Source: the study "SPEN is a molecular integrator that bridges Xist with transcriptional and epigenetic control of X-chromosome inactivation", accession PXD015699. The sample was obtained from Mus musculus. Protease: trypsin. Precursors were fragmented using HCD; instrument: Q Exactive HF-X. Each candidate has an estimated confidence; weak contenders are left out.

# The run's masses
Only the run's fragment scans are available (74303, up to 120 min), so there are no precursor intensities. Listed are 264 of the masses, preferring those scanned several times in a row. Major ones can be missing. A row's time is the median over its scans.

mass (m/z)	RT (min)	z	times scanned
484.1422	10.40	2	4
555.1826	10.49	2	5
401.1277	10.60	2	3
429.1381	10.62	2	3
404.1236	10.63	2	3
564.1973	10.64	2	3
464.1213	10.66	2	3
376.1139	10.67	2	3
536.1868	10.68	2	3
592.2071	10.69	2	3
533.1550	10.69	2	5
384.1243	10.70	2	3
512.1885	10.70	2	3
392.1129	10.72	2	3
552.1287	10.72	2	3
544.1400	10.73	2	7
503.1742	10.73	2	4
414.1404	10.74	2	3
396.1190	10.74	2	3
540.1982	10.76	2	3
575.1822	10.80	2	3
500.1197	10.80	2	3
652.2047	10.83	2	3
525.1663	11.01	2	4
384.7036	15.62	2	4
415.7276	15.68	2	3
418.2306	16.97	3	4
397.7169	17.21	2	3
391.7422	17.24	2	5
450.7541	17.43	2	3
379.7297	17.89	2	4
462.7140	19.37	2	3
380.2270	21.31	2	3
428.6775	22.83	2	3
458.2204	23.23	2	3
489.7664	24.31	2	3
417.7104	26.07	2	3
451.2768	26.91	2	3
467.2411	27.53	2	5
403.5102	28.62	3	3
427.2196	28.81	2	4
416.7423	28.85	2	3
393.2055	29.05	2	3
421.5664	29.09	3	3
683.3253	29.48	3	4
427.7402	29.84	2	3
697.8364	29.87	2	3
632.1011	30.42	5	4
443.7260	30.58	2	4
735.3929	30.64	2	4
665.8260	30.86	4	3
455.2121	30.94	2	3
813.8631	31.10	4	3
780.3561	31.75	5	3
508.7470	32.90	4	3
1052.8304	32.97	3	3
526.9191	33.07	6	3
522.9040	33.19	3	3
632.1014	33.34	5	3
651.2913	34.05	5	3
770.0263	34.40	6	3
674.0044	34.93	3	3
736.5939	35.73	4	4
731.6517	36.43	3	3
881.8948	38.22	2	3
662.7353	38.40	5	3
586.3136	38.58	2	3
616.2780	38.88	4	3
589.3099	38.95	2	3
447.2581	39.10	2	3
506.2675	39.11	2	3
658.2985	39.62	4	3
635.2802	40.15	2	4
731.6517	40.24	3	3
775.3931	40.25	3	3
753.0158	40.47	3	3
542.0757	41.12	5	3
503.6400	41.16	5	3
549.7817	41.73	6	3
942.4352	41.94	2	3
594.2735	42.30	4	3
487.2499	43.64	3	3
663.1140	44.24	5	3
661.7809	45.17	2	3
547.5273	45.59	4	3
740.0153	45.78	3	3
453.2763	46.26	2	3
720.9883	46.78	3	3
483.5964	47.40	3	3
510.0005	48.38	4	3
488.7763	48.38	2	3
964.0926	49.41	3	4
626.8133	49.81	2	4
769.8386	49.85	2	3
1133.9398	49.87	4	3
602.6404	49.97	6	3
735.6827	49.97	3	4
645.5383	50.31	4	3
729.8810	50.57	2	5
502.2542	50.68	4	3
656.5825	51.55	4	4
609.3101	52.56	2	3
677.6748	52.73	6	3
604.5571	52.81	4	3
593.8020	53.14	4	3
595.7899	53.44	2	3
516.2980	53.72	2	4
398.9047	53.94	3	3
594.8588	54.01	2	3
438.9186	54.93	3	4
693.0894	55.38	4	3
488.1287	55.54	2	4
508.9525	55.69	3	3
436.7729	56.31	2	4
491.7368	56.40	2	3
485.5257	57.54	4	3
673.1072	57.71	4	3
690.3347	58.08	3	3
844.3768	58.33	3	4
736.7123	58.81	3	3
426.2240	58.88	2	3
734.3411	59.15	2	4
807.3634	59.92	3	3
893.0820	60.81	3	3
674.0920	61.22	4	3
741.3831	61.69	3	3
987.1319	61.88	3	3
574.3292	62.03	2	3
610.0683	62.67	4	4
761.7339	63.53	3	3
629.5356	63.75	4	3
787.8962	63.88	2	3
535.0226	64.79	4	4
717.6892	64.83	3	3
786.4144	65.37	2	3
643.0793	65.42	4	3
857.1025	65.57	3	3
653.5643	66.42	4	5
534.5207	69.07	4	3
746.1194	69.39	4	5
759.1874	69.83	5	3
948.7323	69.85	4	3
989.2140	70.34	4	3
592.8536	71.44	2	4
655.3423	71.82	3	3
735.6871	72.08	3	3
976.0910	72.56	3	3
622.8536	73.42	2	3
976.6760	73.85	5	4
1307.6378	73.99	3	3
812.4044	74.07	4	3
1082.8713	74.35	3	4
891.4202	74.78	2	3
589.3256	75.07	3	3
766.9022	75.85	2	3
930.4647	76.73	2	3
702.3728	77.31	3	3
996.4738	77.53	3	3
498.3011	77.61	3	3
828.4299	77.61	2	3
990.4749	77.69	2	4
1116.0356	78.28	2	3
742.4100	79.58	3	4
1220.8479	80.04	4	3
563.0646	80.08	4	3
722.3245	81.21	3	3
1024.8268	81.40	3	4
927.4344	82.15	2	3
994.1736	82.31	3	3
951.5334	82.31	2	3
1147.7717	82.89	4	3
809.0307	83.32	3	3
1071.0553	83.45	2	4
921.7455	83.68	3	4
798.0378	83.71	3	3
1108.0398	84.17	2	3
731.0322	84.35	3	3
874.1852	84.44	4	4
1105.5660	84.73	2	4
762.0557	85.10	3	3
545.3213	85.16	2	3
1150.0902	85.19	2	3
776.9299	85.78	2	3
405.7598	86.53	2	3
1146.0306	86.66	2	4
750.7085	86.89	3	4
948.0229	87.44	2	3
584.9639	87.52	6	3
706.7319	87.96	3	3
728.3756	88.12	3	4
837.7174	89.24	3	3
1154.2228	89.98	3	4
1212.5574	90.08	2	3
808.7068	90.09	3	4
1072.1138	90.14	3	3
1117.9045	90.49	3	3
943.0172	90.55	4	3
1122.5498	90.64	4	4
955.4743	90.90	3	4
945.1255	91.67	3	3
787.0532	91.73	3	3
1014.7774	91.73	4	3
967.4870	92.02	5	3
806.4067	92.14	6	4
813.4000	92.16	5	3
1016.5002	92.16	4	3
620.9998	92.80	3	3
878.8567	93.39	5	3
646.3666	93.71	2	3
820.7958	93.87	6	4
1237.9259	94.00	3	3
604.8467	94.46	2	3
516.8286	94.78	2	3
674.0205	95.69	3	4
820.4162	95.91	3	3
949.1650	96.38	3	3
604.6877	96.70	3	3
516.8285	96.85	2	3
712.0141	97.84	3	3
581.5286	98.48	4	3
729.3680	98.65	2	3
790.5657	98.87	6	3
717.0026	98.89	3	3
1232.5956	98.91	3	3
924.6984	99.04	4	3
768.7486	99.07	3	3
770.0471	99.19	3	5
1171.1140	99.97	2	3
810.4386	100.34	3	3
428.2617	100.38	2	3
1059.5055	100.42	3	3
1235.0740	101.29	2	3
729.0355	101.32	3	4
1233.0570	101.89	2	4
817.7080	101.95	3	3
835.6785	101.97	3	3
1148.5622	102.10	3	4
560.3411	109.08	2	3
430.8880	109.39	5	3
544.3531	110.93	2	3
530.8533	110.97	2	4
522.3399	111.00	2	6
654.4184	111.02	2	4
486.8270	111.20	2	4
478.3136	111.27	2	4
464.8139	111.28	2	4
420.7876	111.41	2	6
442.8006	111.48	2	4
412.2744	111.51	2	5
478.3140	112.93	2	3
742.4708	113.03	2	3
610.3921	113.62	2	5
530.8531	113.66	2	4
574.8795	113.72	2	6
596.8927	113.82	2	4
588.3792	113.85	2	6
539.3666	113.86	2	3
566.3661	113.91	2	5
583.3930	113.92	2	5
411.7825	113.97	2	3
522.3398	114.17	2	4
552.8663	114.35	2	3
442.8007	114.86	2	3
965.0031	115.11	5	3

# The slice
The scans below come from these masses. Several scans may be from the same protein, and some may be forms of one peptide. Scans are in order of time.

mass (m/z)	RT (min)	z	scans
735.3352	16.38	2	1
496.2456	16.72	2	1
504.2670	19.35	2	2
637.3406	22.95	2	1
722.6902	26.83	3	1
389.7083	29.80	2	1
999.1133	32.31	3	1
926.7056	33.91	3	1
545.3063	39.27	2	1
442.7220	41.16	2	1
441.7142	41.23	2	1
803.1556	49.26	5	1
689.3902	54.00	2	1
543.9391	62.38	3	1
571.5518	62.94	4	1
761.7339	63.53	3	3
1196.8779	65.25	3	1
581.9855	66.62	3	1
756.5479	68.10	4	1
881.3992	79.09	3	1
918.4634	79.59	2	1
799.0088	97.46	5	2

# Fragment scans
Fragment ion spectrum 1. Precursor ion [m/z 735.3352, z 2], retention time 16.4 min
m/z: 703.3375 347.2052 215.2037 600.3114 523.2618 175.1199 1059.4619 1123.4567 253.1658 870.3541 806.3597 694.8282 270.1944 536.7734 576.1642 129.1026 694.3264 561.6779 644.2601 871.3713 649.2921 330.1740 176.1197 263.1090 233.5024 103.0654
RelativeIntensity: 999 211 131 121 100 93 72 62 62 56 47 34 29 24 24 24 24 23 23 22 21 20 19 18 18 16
First choice: LRSQDSM(+15.99)SSDTAR - probable
From: DNA replication licensing factor MCM3 (Mcm3, P25206)
Matched peaks:
175.1199: y1
347.2052: y3
870.3541: y8
270.1944: b2
600.3114: b5
1123.4567: b10
330.1740: y3-NH3
253.1658: b2-NH3
703.3375: parent-CH4SO 2+

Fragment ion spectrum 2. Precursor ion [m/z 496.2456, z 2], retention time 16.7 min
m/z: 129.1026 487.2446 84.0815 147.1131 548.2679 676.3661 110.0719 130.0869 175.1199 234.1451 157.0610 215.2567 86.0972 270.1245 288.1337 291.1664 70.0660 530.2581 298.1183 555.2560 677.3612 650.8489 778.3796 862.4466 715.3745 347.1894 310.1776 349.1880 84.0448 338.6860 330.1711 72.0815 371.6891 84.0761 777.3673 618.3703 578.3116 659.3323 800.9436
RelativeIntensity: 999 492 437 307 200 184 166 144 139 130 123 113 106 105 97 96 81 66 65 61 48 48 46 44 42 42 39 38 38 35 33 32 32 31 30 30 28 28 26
First choice: EWKEQGSK - secure
From: Delta(24)-sterol reductase (Dhcr24, Q8VCH6)
Matched peaks:
147.1131: y1
234.1451: y2
291.1664: y3
548.2679: y5
676.3661: y6
338.6860: y6 2+
862.4466: y7
129.1026: y1-H2O
130.0869: y1-NH3
530.2581: y5-H2O
659.3323: y6-NH3
330.1711: y6-NH3 2+
298.1183: b2-H2O
555.2560: b4-H2O
288.1337: a2
487.2446: parent-H2O 2+
84.0448: immonium E-H2O
84.0815: immonium K-NH3

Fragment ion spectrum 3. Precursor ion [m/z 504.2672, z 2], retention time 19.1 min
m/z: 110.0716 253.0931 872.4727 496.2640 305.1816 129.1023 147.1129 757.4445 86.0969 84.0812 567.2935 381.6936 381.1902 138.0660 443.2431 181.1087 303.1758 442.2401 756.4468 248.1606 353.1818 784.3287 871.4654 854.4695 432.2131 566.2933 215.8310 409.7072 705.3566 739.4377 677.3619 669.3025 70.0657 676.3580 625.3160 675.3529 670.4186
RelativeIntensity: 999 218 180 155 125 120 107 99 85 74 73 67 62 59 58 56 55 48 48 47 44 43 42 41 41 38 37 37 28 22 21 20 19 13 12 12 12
First choice: HDSLLHGTK - secure
From: DNA replication licensing factor MCM3 (Mcm3, P25206)
Matched peaks:
147.1129: y1
248.1606: y2
305.1816: y3
442.2401: y4
253.0931: b2
566.2933: b5
129.1023: y1-H2O
84.0812: immonium K-NH3
86.0969: immonium L/I
110.0716: immonium H

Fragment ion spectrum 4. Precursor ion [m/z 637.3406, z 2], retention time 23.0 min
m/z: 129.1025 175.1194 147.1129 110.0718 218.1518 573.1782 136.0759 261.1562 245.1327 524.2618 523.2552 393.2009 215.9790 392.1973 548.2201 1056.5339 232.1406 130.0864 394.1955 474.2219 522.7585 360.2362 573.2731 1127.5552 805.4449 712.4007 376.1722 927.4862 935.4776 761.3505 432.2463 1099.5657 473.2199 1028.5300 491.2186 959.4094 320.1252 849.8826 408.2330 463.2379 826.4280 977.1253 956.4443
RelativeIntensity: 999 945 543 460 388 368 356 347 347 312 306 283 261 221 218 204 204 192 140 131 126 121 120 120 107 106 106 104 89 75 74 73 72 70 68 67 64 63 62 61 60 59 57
First choice: LREIAESQEAK - favoured
From: Apoptosis-stimulating of p53 protein 2 (Tp53bp2, Q8CG79), if the peptide is right
Matched peaks:
147.1129: y1
218.1518: y2
712.4007: b6
927.4862: b8
1056.5339: b9
1127.5552: b10
129.1025: y1-H2O
130.0864: y1-NH3

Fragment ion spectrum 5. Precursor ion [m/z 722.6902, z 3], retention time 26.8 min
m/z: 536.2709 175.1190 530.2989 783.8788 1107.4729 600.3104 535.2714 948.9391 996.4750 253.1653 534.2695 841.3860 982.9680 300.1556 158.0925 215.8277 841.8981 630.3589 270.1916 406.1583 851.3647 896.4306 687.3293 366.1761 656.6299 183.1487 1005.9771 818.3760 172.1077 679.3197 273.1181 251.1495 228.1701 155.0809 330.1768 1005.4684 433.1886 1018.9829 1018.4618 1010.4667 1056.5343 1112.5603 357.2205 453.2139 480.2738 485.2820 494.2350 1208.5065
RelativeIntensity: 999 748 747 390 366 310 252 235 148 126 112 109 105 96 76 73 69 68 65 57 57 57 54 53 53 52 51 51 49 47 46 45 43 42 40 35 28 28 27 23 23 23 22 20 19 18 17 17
Relative to scan 1, this peptide measures about 696.39 Da heavier. Shared peaks include that scan's b2, b5 and y1.
First choice: LRSQDSMSSDTARTSPVTAR - secure
From: DNA replication licensing factor MCM3 (Mcm3, P25206)
Matched peaks:
175.1190: y1
630.3589: y6
530.2989: y10 2+
783.8788: y15 2+
841.3860: y16 2+
948.9391: y18 2+
270.1916: b2
357.2205: b3
485.2820: b4
600.3104: b5
818.3760: b7
453.2139: b8 2+
1107.4729: b10
1208.5065: b11
996.4750: b19 2+
158.0925: y1-NH3
330.1768: y3-NH3
1018.4618: y19-NH3 2+
253.1653: b2-NH3

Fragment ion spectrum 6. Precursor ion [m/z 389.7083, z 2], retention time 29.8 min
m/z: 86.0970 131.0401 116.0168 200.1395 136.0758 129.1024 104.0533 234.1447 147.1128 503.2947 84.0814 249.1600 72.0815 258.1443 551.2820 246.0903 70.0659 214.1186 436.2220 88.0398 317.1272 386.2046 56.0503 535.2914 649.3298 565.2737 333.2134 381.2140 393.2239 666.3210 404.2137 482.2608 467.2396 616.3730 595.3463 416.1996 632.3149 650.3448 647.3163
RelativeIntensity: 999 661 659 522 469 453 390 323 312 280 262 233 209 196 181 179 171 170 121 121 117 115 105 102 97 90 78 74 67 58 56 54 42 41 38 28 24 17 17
First choice: KDPGFSK - favoured
From: Immunoglobulin superfamily member 10 (Igsf10, Q3V1M1) (or a close relative), if the peptide is right
Matched peaks:
147.1128: y1
234.1447: y2
381.2140: y3
535.2914: y5
632.3149: b6
129.1024: y1-H2O
70.0659: immonium P
84.0814: immonium K-NH3
88.0398: immonium D

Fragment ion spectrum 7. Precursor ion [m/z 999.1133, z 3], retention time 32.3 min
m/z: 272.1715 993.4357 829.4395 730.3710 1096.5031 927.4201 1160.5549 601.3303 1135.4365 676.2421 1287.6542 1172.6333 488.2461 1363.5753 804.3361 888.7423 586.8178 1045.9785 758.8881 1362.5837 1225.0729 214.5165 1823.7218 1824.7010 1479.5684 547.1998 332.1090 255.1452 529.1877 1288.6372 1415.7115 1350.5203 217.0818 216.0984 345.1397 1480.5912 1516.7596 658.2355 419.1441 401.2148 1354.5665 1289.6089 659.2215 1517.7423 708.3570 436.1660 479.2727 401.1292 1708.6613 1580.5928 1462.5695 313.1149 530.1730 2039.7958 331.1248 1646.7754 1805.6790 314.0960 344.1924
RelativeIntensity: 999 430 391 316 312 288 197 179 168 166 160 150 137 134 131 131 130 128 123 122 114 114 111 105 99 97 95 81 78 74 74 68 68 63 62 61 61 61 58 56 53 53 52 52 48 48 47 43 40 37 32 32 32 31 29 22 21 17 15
First choice: TDDSQEKTDDSQETQDSQKVELSEPR - secure
From: DNA replication licensing factor MCM3 (Mcm3, P25206)
Matched peaks:
272.1715: y2
401.2148: y3
488.2461: y4
601.3303: y5
730.3710: y6
829.4395: y7
479.2727: y8 2+
1172.6333: y10
586.8178: y10 2+
1287.6542: y11
1415.7115: y12
708.3570: y12 2+
1516.7596: y13
758.8881: y13 2+
1045.9785: y18 2+
1096.5031: y19 2+
1160.5549: y20 2+
1225.0729: y21 2+
888.7423: y23 3+
217.0818: b2
332.1090: b3
419.1441: b4
547.1998: b5
676.2421: b6
804.3361: b7
1135.4365: b10
1350.5203: b12
1479.5684: b13
1708.6613: b15
1823.7218: b16
1362.5837: b24 2+
255.1452: y2-NH3
314.0960: b3-H2O
401.1292: b4-H2O
529.1877: b5-H2O
530.1730: b5-NH3
658.2355: b6-H2O
659.2215: b6-NH3
1805.6790: b16-H2O
993.4357: parent-NH3 3+
216.0984: internal SQ
313.1149: internal DSQ-H2O
331.1248: internal DSQ
344.1924: internal SQK
345.1397: internal SQE

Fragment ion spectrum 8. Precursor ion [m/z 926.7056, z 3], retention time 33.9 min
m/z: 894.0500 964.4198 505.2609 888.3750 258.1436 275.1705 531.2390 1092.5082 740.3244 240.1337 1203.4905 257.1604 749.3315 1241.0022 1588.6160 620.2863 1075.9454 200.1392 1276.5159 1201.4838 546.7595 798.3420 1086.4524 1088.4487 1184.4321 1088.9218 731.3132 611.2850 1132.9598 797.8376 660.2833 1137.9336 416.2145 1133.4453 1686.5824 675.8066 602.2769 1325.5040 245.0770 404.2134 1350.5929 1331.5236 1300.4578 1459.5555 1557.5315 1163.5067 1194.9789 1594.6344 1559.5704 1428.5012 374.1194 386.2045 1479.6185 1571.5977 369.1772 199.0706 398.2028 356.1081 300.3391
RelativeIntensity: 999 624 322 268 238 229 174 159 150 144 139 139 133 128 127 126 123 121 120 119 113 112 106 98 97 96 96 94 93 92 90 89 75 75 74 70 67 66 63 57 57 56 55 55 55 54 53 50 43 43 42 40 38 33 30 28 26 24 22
First choice: KASEDES(+79.97)DLEDEEEKSQEDTEQK - probable
From: DNA replication licensing factor MCM3 (Mcm3, P25206)
Matched peaks:
275.1705: y2
404.2134: y3
505.2609: y4
620.2863: y5
749.3315: y6
964.4198: y8
1092.5082: y9
546.7595: y9 2+
611.2850: y10 2+
1350.5929: y11
675.8066: y11 2+
740.3244: y12 2+
797.8376: y13 2+
1325.5040: y22 2+
200.1392: b2
416.2145: b4
531.2390: b5
660.2833: b6
1184.4321: b10
1428.5012: b12
1557.5315: b13
1686.5824: b14
257.1604: y2-H2O
258.1436: y2-NH3
386.2045: y3-H2O
602.2769: y5-H2O
731.3132: y6-H2O
1132.9598: y19-H3PO4 2+
1241.0022: y21-H3PO4 2+
1276.5159: y22-H3PO4 2+
398.2028: b4-H2O
1086.4524: b10-H3PO4
1201.4838: b11-H3PO4
1459.5555: b13-H3PO4
1588.6160: b14-H3PO4
1203.4905: b21-H3PO4 2+
894.0500: parent-H3PO4 3+
245.0770: internal ED
356.1081: internal EDE-H2O
374.1194: internal EDE
798.3420: y13 2+ iso1

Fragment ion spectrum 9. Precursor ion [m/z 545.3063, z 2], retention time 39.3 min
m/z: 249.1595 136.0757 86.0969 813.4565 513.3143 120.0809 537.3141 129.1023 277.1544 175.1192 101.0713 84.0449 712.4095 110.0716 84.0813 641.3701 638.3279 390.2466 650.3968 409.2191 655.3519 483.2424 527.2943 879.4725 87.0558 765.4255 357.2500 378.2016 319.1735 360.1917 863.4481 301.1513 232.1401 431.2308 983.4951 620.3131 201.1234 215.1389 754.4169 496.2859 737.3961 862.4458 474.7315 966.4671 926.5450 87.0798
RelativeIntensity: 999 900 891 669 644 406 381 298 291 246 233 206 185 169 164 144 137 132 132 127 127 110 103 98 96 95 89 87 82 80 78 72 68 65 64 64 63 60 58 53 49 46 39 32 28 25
First choice: YITAQPLAGR - secure
From: Gamma-tubulin complex component 2 (Tubgcp2, Q921G8)
Matched peaks:
175.1192: y1
232.1401: y2
513.3143: y5
641.3701: y6
712.4095: y7
813.4565: y8
926.5450: y9
277.1544: b2
378.2016: b3
496.2859: y5-NH3
360.1917: b3-H2O
431.2308: b4-H2O
249.1595: a2
215.1389: internal IT
301.1513: internal TAQ
84.0449: immonium Q-NH3
86.0969: immonium L/I
101.0713: immonium Q
136.0757: immonium Y

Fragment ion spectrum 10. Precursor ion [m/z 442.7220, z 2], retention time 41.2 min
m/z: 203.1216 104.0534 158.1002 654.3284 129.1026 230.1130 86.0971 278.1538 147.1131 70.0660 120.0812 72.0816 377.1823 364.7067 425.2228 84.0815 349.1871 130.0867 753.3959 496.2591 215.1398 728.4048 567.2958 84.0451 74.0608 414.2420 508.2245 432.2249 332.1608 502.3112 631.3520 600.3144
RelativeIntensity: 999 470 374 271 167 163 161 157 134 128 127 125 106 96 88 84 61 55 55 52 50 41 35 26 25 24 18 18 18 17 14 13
First choice: MVSAAFMK - secure
From: DNA replication licensing factor MCM3 (Mcm3, P25206)
Matched peaks:
147.1131: y1
278.1538: y2
425.2228: y3
496.2591: y4
567.2958: y5
654.3284: y6
753.3959: y7
129.1026: y1-H2O
130.0867: y1-NH3
203.1216: a2
230.1130: internal SAA
377.1823: internal SAAF
72.0816: immonium V
84.0815: immonium K-NH3
104.0534: immonium M
120.0812: immonium F

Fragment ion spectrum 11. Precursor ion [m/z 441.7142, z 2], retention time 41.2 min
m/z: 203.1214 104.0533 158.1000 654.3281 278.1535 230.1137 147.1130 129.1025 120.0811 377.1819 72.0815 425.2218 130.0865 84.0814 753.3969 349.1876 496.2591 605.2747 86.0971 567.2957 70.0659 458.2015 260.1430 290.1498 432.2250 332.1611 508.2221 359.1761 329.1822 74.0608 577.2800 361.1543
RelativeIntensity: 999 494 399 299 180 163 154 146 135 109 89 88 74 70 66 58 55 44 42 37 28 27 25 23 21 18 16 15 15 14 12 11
First choice: not identified

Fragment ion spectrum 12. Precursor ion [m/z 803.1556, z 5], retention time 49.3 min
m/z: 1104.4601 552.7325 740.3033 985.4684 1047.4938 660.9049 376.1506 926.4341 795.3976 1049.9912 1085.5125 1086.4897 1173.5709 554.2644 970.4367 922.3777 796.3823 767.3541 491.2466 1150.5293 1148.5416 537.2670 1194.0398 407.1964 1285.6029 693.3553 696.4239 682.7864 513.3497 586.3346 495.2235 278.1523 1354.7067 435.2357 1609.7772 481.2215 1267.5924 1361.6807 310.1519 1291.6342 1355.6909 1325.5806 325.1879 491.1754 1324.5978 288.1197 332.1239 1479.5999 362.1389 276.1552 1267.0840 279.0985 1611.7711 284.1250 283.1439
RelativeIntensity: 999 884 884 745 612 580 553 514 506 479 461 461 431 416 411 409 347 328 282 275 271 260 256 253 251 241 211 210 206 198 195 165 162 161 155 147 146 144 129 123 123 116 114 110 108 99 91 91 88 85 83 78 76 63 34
First choice: THAKDGESYDPYDFSEAETQMPQVHTPKTDDSQEK - probable
From: DNA replication licensing factor MCM3 (Mcm3, P25206)
Matched peaks:
276.1552: y2
491.2466: y4
1047.4938: y9
1148.5416: y10
1285.6029: y11
1609.7772: y14
537.2670: y14 3+
985.4684: y17 2+
1049.9912: y18 2+
1085.5125: y19 2+
1267.0840: y22 2+
1324.5978: y23 2+
310.1519: b3
495.2235: b9 2+
1104.4601: b10
552.7325: b10 2+
682.7864: b12 2+
1479.5999: b13
740.3033: b13 2+
1267.5924: y11-H2O
796.3823: y14-H2O 2+
926.4341: y16-NH3 2+
279.0985: internal YD
288.1197: internal SEA
325.1879: internal PQV
376.1506: internal YDP
435.2357: internal VHTP
491.1754: internal DPYD

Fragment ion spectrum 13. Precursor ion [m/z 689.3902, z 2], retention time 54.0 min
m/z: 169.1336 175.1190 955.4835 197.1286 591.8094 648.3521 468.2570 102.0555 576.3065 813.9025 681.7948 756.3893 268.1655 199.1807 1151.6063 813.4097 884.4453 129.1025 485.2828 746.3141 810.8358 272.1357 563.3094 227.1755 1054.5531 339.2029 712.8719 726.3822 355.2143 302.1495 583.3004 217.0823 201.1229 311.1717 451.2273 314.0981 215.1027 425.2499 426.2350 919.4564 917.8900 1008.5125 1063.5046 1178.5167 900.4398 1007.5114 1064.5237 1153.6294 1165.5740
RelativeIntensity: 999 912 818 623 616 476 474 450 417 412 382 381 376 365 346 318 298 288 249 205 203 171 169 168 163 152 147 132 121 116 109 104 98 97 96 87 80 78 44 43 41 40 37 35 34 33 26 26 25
First choice: ILPVAASYSTVTR - secure
From: Gamma-tubulin complex component 2 (Tubgcp2, Q921G8)
Matched peaks:
175.1190: y1
563.3094: y5
726.3822: y6
813.4097: y7
884.4453: y8
955.4835: y9
1054.5531: y10
1151.6063: y11
576.3065: y11 2+
227.1755: b2
199.1807: a2
268.1655: internal PVA
339.2029: internal PVAA
426.2350: internal PVAAS

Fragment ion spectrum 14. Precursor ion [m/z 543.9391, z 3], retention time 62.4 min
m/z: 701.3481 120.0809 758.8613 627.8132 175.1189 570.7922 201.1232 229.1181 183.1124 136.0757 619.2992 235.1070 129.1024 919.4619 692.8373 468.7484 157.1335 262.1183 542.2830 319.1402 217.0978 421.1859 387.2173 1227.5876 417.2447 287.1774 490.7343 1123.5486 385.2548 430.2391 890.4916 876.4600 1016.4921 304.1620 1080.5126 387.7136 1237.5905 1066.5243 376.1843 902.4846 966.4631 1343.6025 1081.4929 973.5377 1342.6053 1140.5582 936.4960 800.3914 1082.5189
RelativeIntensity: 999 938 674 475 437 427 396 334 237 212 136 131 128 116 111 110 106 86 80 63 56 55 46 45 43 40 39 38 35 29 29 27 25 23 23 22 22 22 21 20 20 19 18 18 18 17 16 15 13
First choice: LDFNGFYAERLER - secure
From: Gamma-tubulin complex component 2 (Tubgcp2, Q921G8)
Matched peaks:
175.1189: y1
304.1620: y2
417.2447: y3
287.1774: y4 2+
387.2173: y6 2+
936.4960: y7
468.7484: y7 2+
542.2830: y8 2+
570.7922: y9 2+
627.8132: y10 2+
701.3481: y11 2+
758.8613: y12 2+
229.1181: b2
376.1843: b3
919.4619: y7-NH3
1066.5243: y8-NH3
1123.5486: y9-NH3
1237.5905: y10-NH3
619.2992: y10-NH3 2+
692.8373: y11-NH3 2+
201.1232: a2
235.1070: internal YA
262.1183: internal FN
319.1402: internal FNG
120.0809: immonium F
136.0757: immonium Y

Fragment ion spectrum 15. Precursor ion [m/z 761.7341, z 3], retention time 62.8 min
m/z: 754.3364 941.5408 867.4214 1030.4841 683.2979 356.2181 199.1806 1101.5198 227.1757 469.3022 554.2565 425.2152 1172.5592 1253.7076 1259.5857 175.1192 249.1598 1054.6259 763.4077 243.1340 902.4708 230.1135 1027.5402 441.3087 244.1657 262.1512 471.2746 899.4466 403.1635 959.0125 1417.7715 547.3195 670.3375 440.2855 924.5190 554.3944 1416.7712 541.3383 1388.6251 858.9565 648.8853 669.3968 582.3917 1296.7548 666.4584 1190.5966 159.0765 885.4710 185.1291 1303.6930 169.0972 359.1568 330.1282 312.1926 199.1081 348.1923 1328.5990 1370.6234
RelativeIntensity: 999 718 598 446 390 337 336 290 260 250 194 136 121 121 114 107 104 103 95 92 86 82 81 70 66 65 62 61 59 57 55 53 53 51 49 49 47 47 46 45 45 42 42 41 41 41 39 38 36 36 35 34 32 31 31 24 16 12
First choice: IIKPTLTQESAAYIAEEYSR - secure
From: DNA replication licensing factor MCM3 (Mcm3, P25206)
Matched peaks:
175.1192: y1
262.1512: y2
425.2152: y3
554.2565: y4
683.2979: y5
754.3364: y6
867.4214: y7
1030.4841: y8
1101.5198: y9
1172.5592: y10
1259.5857: y11
1388.6251: y12
227.1757: b2
666.4584: b6
1253.7076: b12
1416.7712: b13
1370.6234: y12-H2O
547.3195: b10-H2O 2+
199.1806: a2
159.0765: internal SA
185.1291: internal IA
199.1081: internal PT
230.1135: internal TQ
312.1926: internal PTL
330.1282: internal AEE
348.1923: internal AYI
359.1568: internal TQE
440.2855: internal IKPT
670.3375: internal PTLTQE
1417.7715: b13 iso1
Probable second peptide in the scan: LLELLPGKVLNGEK, charge 2, m/z 761.96; its peaks: b3 356.2181, b4 469.3022, y9 941.5408, y10 1054.6259, y12 1296.7548

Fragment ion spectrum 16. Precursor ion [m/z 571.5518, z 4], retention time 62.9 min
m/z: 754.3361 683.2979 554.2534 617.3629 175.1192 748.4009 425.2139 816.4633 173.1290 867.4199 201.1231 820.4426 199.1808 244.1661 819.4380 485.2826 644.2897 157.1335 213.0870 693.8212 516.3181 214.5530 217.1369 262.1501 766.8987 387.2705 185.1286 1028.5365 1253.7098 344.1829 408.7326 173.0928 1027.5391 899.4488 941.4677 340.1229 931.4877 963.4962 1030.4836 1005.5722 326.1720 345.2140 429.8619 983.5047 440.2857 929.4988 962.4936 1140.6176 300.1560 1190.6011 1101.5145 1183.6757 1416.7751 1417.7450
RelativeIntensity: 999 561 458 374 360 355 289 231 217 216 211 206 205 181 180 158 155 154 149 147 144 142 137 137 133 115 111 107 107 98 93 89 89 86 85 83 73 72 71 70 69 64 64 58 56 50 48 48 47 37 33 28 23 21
The same neutral mass as scan 15, at another charge and at about the same time. The peaks in common include scan 15's y2, y3, y4, y5, y6, y7, y8 and y9.
First choice: IIKPTLTQESAAYIAEEYSR - probable
From: DNA replication licensing factor MCM3 (Mcm3, P25206)
Matched peaks:
175.1192: y1
262.1501: y2
425.2139: y3
554.2534: y4
683.2979: y5
754.3361: y6
867.4199: y7
1030.4836: y8
1101.5145: y9
1253.7098: b12
1416.7751: b13
199.1808: a2
157.1335: internal IA-CO
185.1286: internal IA
440.2857: internal IKPT

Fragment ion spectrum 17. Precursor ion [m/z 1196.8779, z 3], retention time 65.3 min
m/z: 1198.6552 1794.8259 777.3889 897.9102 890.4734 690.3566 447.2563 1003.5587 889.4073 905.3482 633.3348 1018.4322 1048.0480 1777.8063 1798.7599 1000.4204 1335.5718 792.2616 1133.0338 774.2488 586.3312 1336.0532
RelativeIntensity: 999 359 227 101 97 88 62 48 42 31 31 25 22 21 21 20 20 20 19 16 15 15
First choice: unidentified

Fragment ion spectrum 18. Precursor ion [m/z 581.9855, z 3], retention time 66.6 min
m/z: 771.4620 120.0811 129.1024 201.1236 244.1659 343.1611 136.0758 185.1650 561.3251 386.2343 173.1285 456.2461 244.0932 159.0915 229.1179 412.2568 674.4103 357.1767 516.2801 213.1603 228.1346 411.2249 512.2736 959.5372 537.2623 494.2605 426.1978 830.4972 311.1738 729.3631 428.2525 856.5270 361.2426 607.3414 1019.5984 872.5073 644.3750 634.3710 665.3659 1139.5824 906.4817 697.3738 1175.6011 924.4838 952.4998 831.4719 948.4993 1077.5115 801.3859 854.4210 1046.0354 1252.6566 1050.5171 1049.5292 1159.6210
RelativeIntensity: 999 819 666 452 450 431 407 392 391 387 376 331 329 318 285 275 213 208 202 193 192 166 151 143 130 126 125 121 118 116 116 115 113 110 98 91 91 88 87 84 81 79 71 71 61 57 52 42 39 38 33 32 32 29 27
First choice: IDGAVISESTPIAETIK - secure
From: Lamina-associated polypeptide 2, isoforms beta/delta/epsilon/gamma (Tmpo, Q61029)
Matched peaks:
361.2426: y3
561.3251: y5
674.4103: y6
771.4620: y7
386.2343: y7 2+
872.5073: y8
959.5372: y9
1175.6011: y11
229.1179: b2
357.1767: b4
456.2461: b5
129.1024: y1-H2O
854.4210: b9-H2O
201.1236: a2
428.2525: a5
228.1346: internal GAV
244.0932: internal DGA
343.1611: internal DGAV
411.2249: internal PIAE
512.2736: internal PIAET

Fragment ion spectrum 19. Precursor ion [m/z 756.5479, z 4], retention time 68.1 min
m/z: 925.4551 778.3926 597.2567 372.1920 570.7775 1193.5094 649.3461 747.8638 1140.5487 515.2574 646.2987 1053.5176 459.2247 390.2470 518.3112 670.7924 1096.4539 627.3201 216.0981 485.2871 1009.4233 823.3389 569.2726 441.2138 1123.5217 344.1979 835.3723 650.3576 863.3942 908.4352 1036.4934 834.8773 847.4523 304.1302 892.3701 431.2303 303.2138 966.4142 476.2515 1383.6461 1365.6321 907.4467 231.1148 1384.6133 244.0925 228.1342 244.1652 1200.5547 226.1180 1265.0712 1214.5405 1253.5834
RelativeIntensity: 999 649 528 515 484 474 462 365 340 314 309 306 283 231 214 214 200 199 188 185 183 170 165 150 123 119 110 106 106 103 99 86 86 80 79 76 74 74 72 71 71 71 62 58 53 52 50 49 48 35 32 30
First choice: no peptide assigned

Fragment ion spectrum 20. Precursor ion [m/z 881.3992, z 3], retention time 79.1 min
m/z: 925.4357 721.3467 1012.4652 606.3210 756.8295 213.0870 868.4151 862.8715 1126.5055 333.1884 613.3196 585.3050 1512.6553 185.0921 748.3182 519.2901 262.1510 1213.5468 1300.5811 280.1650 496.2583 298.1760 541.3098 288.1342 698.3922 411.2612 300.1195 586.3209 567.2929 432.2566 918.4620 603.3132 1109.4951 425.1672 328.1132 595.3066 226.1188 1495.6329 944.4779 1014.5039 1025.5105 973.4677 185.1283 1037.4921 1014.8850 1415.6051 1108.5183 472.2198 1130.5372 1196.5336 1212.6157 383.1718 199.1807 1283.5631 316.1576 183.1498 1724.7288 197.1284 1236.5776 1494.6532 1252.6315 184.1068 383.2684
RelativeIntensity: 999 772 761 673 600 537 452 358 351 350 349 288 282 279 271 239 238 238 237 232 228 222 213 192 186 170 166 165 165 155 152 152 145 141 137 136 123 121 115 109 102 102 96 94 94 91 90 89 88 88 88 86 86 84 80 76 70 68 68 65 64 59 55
First choice: ASFPSILSDPDPDSSNSGFDSSVASR - secure
From: CCR4-NOT transcription complex subunit 11 (Cnot11, Q9CWN7)
Matched peaks:
262.1510: y2
333.1884: y3
432.2566: y4
519.2901: y5
606.3210: y6
721.3467: y7
868.4151: y8
925.4357: y9
1012.4652: y10
1126.5055: y11
1213.5468: y12
1300.5811: y13
1415.6051: y14
1512.6553: y15
756.8295: y15 2+
1724.7288: y17
862.8715: y17 2+
603.3132: b6
918.4620: b9
1130.5372: b11
316.1576: y3-NH3
1109.4951: y11-NH3
1494.6532: y15-H2O
1495.6329: y15-NH3
748.3182: y15-NH3 2+
288.1342: b3-H2O
472.2198: b5-H2O
585.3050: b6-H2O
698.3922: b7-H2O
185.0921: internal PS
213.0870: internal DP
280.1650: internal PSI-H2O
298.1760: internal PSI
300.1195: internal SDP
328.1132: internal DPD
411.2612: internal PSIL
425.1672: internal DPDP
613.3196: internal PSILSD

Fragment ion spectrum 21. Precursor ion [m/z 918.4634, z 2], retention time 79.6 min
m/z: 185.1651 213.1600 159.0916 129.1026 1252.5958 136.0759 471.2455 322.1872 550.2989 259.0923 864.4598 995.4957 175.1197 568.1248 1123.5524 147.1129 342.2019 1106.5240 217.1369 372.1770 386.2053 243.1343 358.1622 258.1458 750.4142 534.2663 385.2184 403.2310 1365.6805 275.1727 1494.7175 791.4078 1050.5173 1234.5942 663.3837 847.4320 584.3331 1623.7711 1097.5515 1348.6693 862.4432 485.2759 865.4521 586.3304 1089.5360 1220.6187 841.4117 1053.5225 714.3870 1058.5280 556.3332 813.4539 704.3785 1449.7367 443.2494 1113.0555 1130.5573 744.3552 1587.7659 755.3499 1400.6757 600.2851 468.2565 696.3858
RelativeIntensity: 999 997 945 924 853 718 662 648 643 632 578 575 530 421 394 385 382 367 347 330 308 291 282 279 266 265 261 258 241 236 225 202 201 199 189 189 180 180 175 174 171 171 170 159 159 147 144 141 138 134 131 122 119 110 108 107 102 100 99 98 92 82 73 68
First choice: LVEEIEQMNSLFQQK - secure
From: Apoptosis-stimulating of p53 protein 2 (Tp53bp2, Q8CG79)
Matched peaks:
147.1129: y1
275.1727: y2
403.2310: y3
550.2989: y4
663.3837: y5
750.4142: y6
864.4598: y7
995.4957: y8
1123.5524: y9
1252.5958: y10
1365.6805: y11
1494.7175: y12
1623.7711: y13
213.1600: b2
342.2019: b3
471.2455: b4
584.3331: b5
129.1026: y1-H2O
258.1458: y2-NH3
385.2184: y3-H2O
386.2053: y3-NH3
847.4320: y7-NH3
1106.5240: y9-NH3
1234.5942: y10-H2O
1348.6693: y11-NH3
185.1651: a2
443.2494: a4
556.3332: a5
243.1343: internal EI
259.0923: internal EE
358.1622: internal VEE
372.1770: internal EEI

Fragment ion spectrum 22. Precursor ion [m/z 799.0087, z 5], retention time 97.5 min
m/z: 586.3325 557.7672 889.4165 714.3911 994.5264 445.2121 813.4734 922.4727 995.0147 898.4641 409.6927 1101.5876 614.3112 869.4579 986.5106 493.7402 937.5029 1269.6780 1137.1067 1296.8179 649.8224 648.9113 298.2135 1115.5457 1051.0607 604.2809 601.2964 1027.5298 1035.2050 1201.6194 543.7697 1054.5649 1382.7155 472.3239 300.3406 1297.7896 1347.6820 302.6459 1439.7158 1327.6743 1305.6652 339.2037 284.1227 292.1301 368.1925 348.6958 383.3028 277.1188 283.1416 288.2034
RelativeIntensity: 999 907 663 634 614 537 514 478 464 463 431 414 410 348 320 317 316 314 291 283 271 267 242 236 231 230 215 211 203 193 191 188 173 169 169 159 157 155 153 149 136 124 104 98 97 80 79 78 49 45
First choice: HLSEHVDAPQLASGFEATINNFDKNFSAHLLDLLAR - probable
From: Gamma-tubulin complex component 2 (Tubgcp2, Q921G8)
Matched peaks:
472.3239: y4
937.5029: y16 2+
994.5264: y17 2+
1051.0607: y18 2+
1101.5876: y19 2+
1137.1067: y20 2+
1201.6194: y21 2+
869.4579: y23 3+
898.4641: y24 3+
1382.7155: y25 2+
604.2809: b5
302.6459: b5 2+
409.6927: b7 2+
889.4165: b8
445.2121: b8 2+
493.7402: b9 2+
557.7672: b10 2+
614.3112: b11 2+
649.8224: b12 2+
277.1188: internal FE
284.1227: internal DAP
292.1301: internal SGF
298.2135: internal LLA
339.2037: internal PQL

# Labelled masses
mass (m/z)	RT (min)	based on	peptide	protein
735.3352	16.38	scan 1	LRSQDSM(+15.99)SSDTAR	Mcm3
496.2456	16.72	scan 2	EWKEQGSK	Dhcr24
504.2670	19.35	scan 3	HDSLLHGTK	Mcm3
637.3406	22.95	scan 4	LREIAESQEAK (uncertain)	Tp53bp2, if the peptide is right
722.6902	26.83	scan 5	LRSQDSMSSDTARTSPVTAR	Mcm3
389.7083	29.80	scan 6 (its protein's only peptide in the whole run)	KDPGFSK (uncertain)	Igsf10 (or a close relative), if the peptide is right (rests on one peptide)
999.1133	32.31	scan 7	TDDSQEKTDDSQETQDSQKVELSEPR	Mcm3
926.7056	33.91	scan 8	KASEDES(+79.97)DLEDEEEKSQEDTEQK	Mcm3
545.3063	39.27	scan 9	YITAQPLAGR	Tubgcp2
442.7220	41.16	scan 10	MVSAAFMK	Mcm3
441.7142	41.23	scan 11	unlabelled	-
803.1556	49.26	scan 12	THAKDGESYDPYDFSEAETQMPQVHTPKTDDSQEK	Mcm3
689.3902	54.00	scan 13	ILPVAASYSTVTR	Tubgcp2
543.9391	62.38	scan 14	LDFNGFYAERLER	Tubgcp2
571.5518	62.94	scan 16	IIKPTLTQESAAYIAEEYSR	Mcm3
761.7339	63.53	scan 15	IIKPTLTQESAAYIAEEYSR	Mcm3
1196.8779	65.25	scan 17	unlabelled	-
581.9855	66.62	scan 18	IDGAVISESTPIAETIK	Tmpo
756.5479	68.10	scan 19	unlabelled	-
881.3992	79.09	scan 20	ASFPSILSDPDPDSSNSGFDSSVASR	Cnot11
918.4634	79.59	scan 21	LVEEIEQMNSLFQQK	Tp53bp2
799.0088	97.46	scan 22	HLSEHVDAPQLASGFEATINNFDKNFSAHLLDLLAR	Tubgcp2

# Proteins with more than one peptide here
- Scans 1, 3, 5, 7, 8, 10, 12, 15 and 16: 8 peptides of DNA replication licensing factor MCM3 (Mcm3, P25206). These scans cover residues 548-556, 562-569, 577-616, 666-688 and 694-747 of its 812 residues.
- Scans 9, 13, 14 and 22: 4 peptides of Gamma-tubulin complex component 2 (Tubgcp2, Q921G8). These scans cover residues 232-241, 263-275, 807-842 and 862-874 of its 905 residues.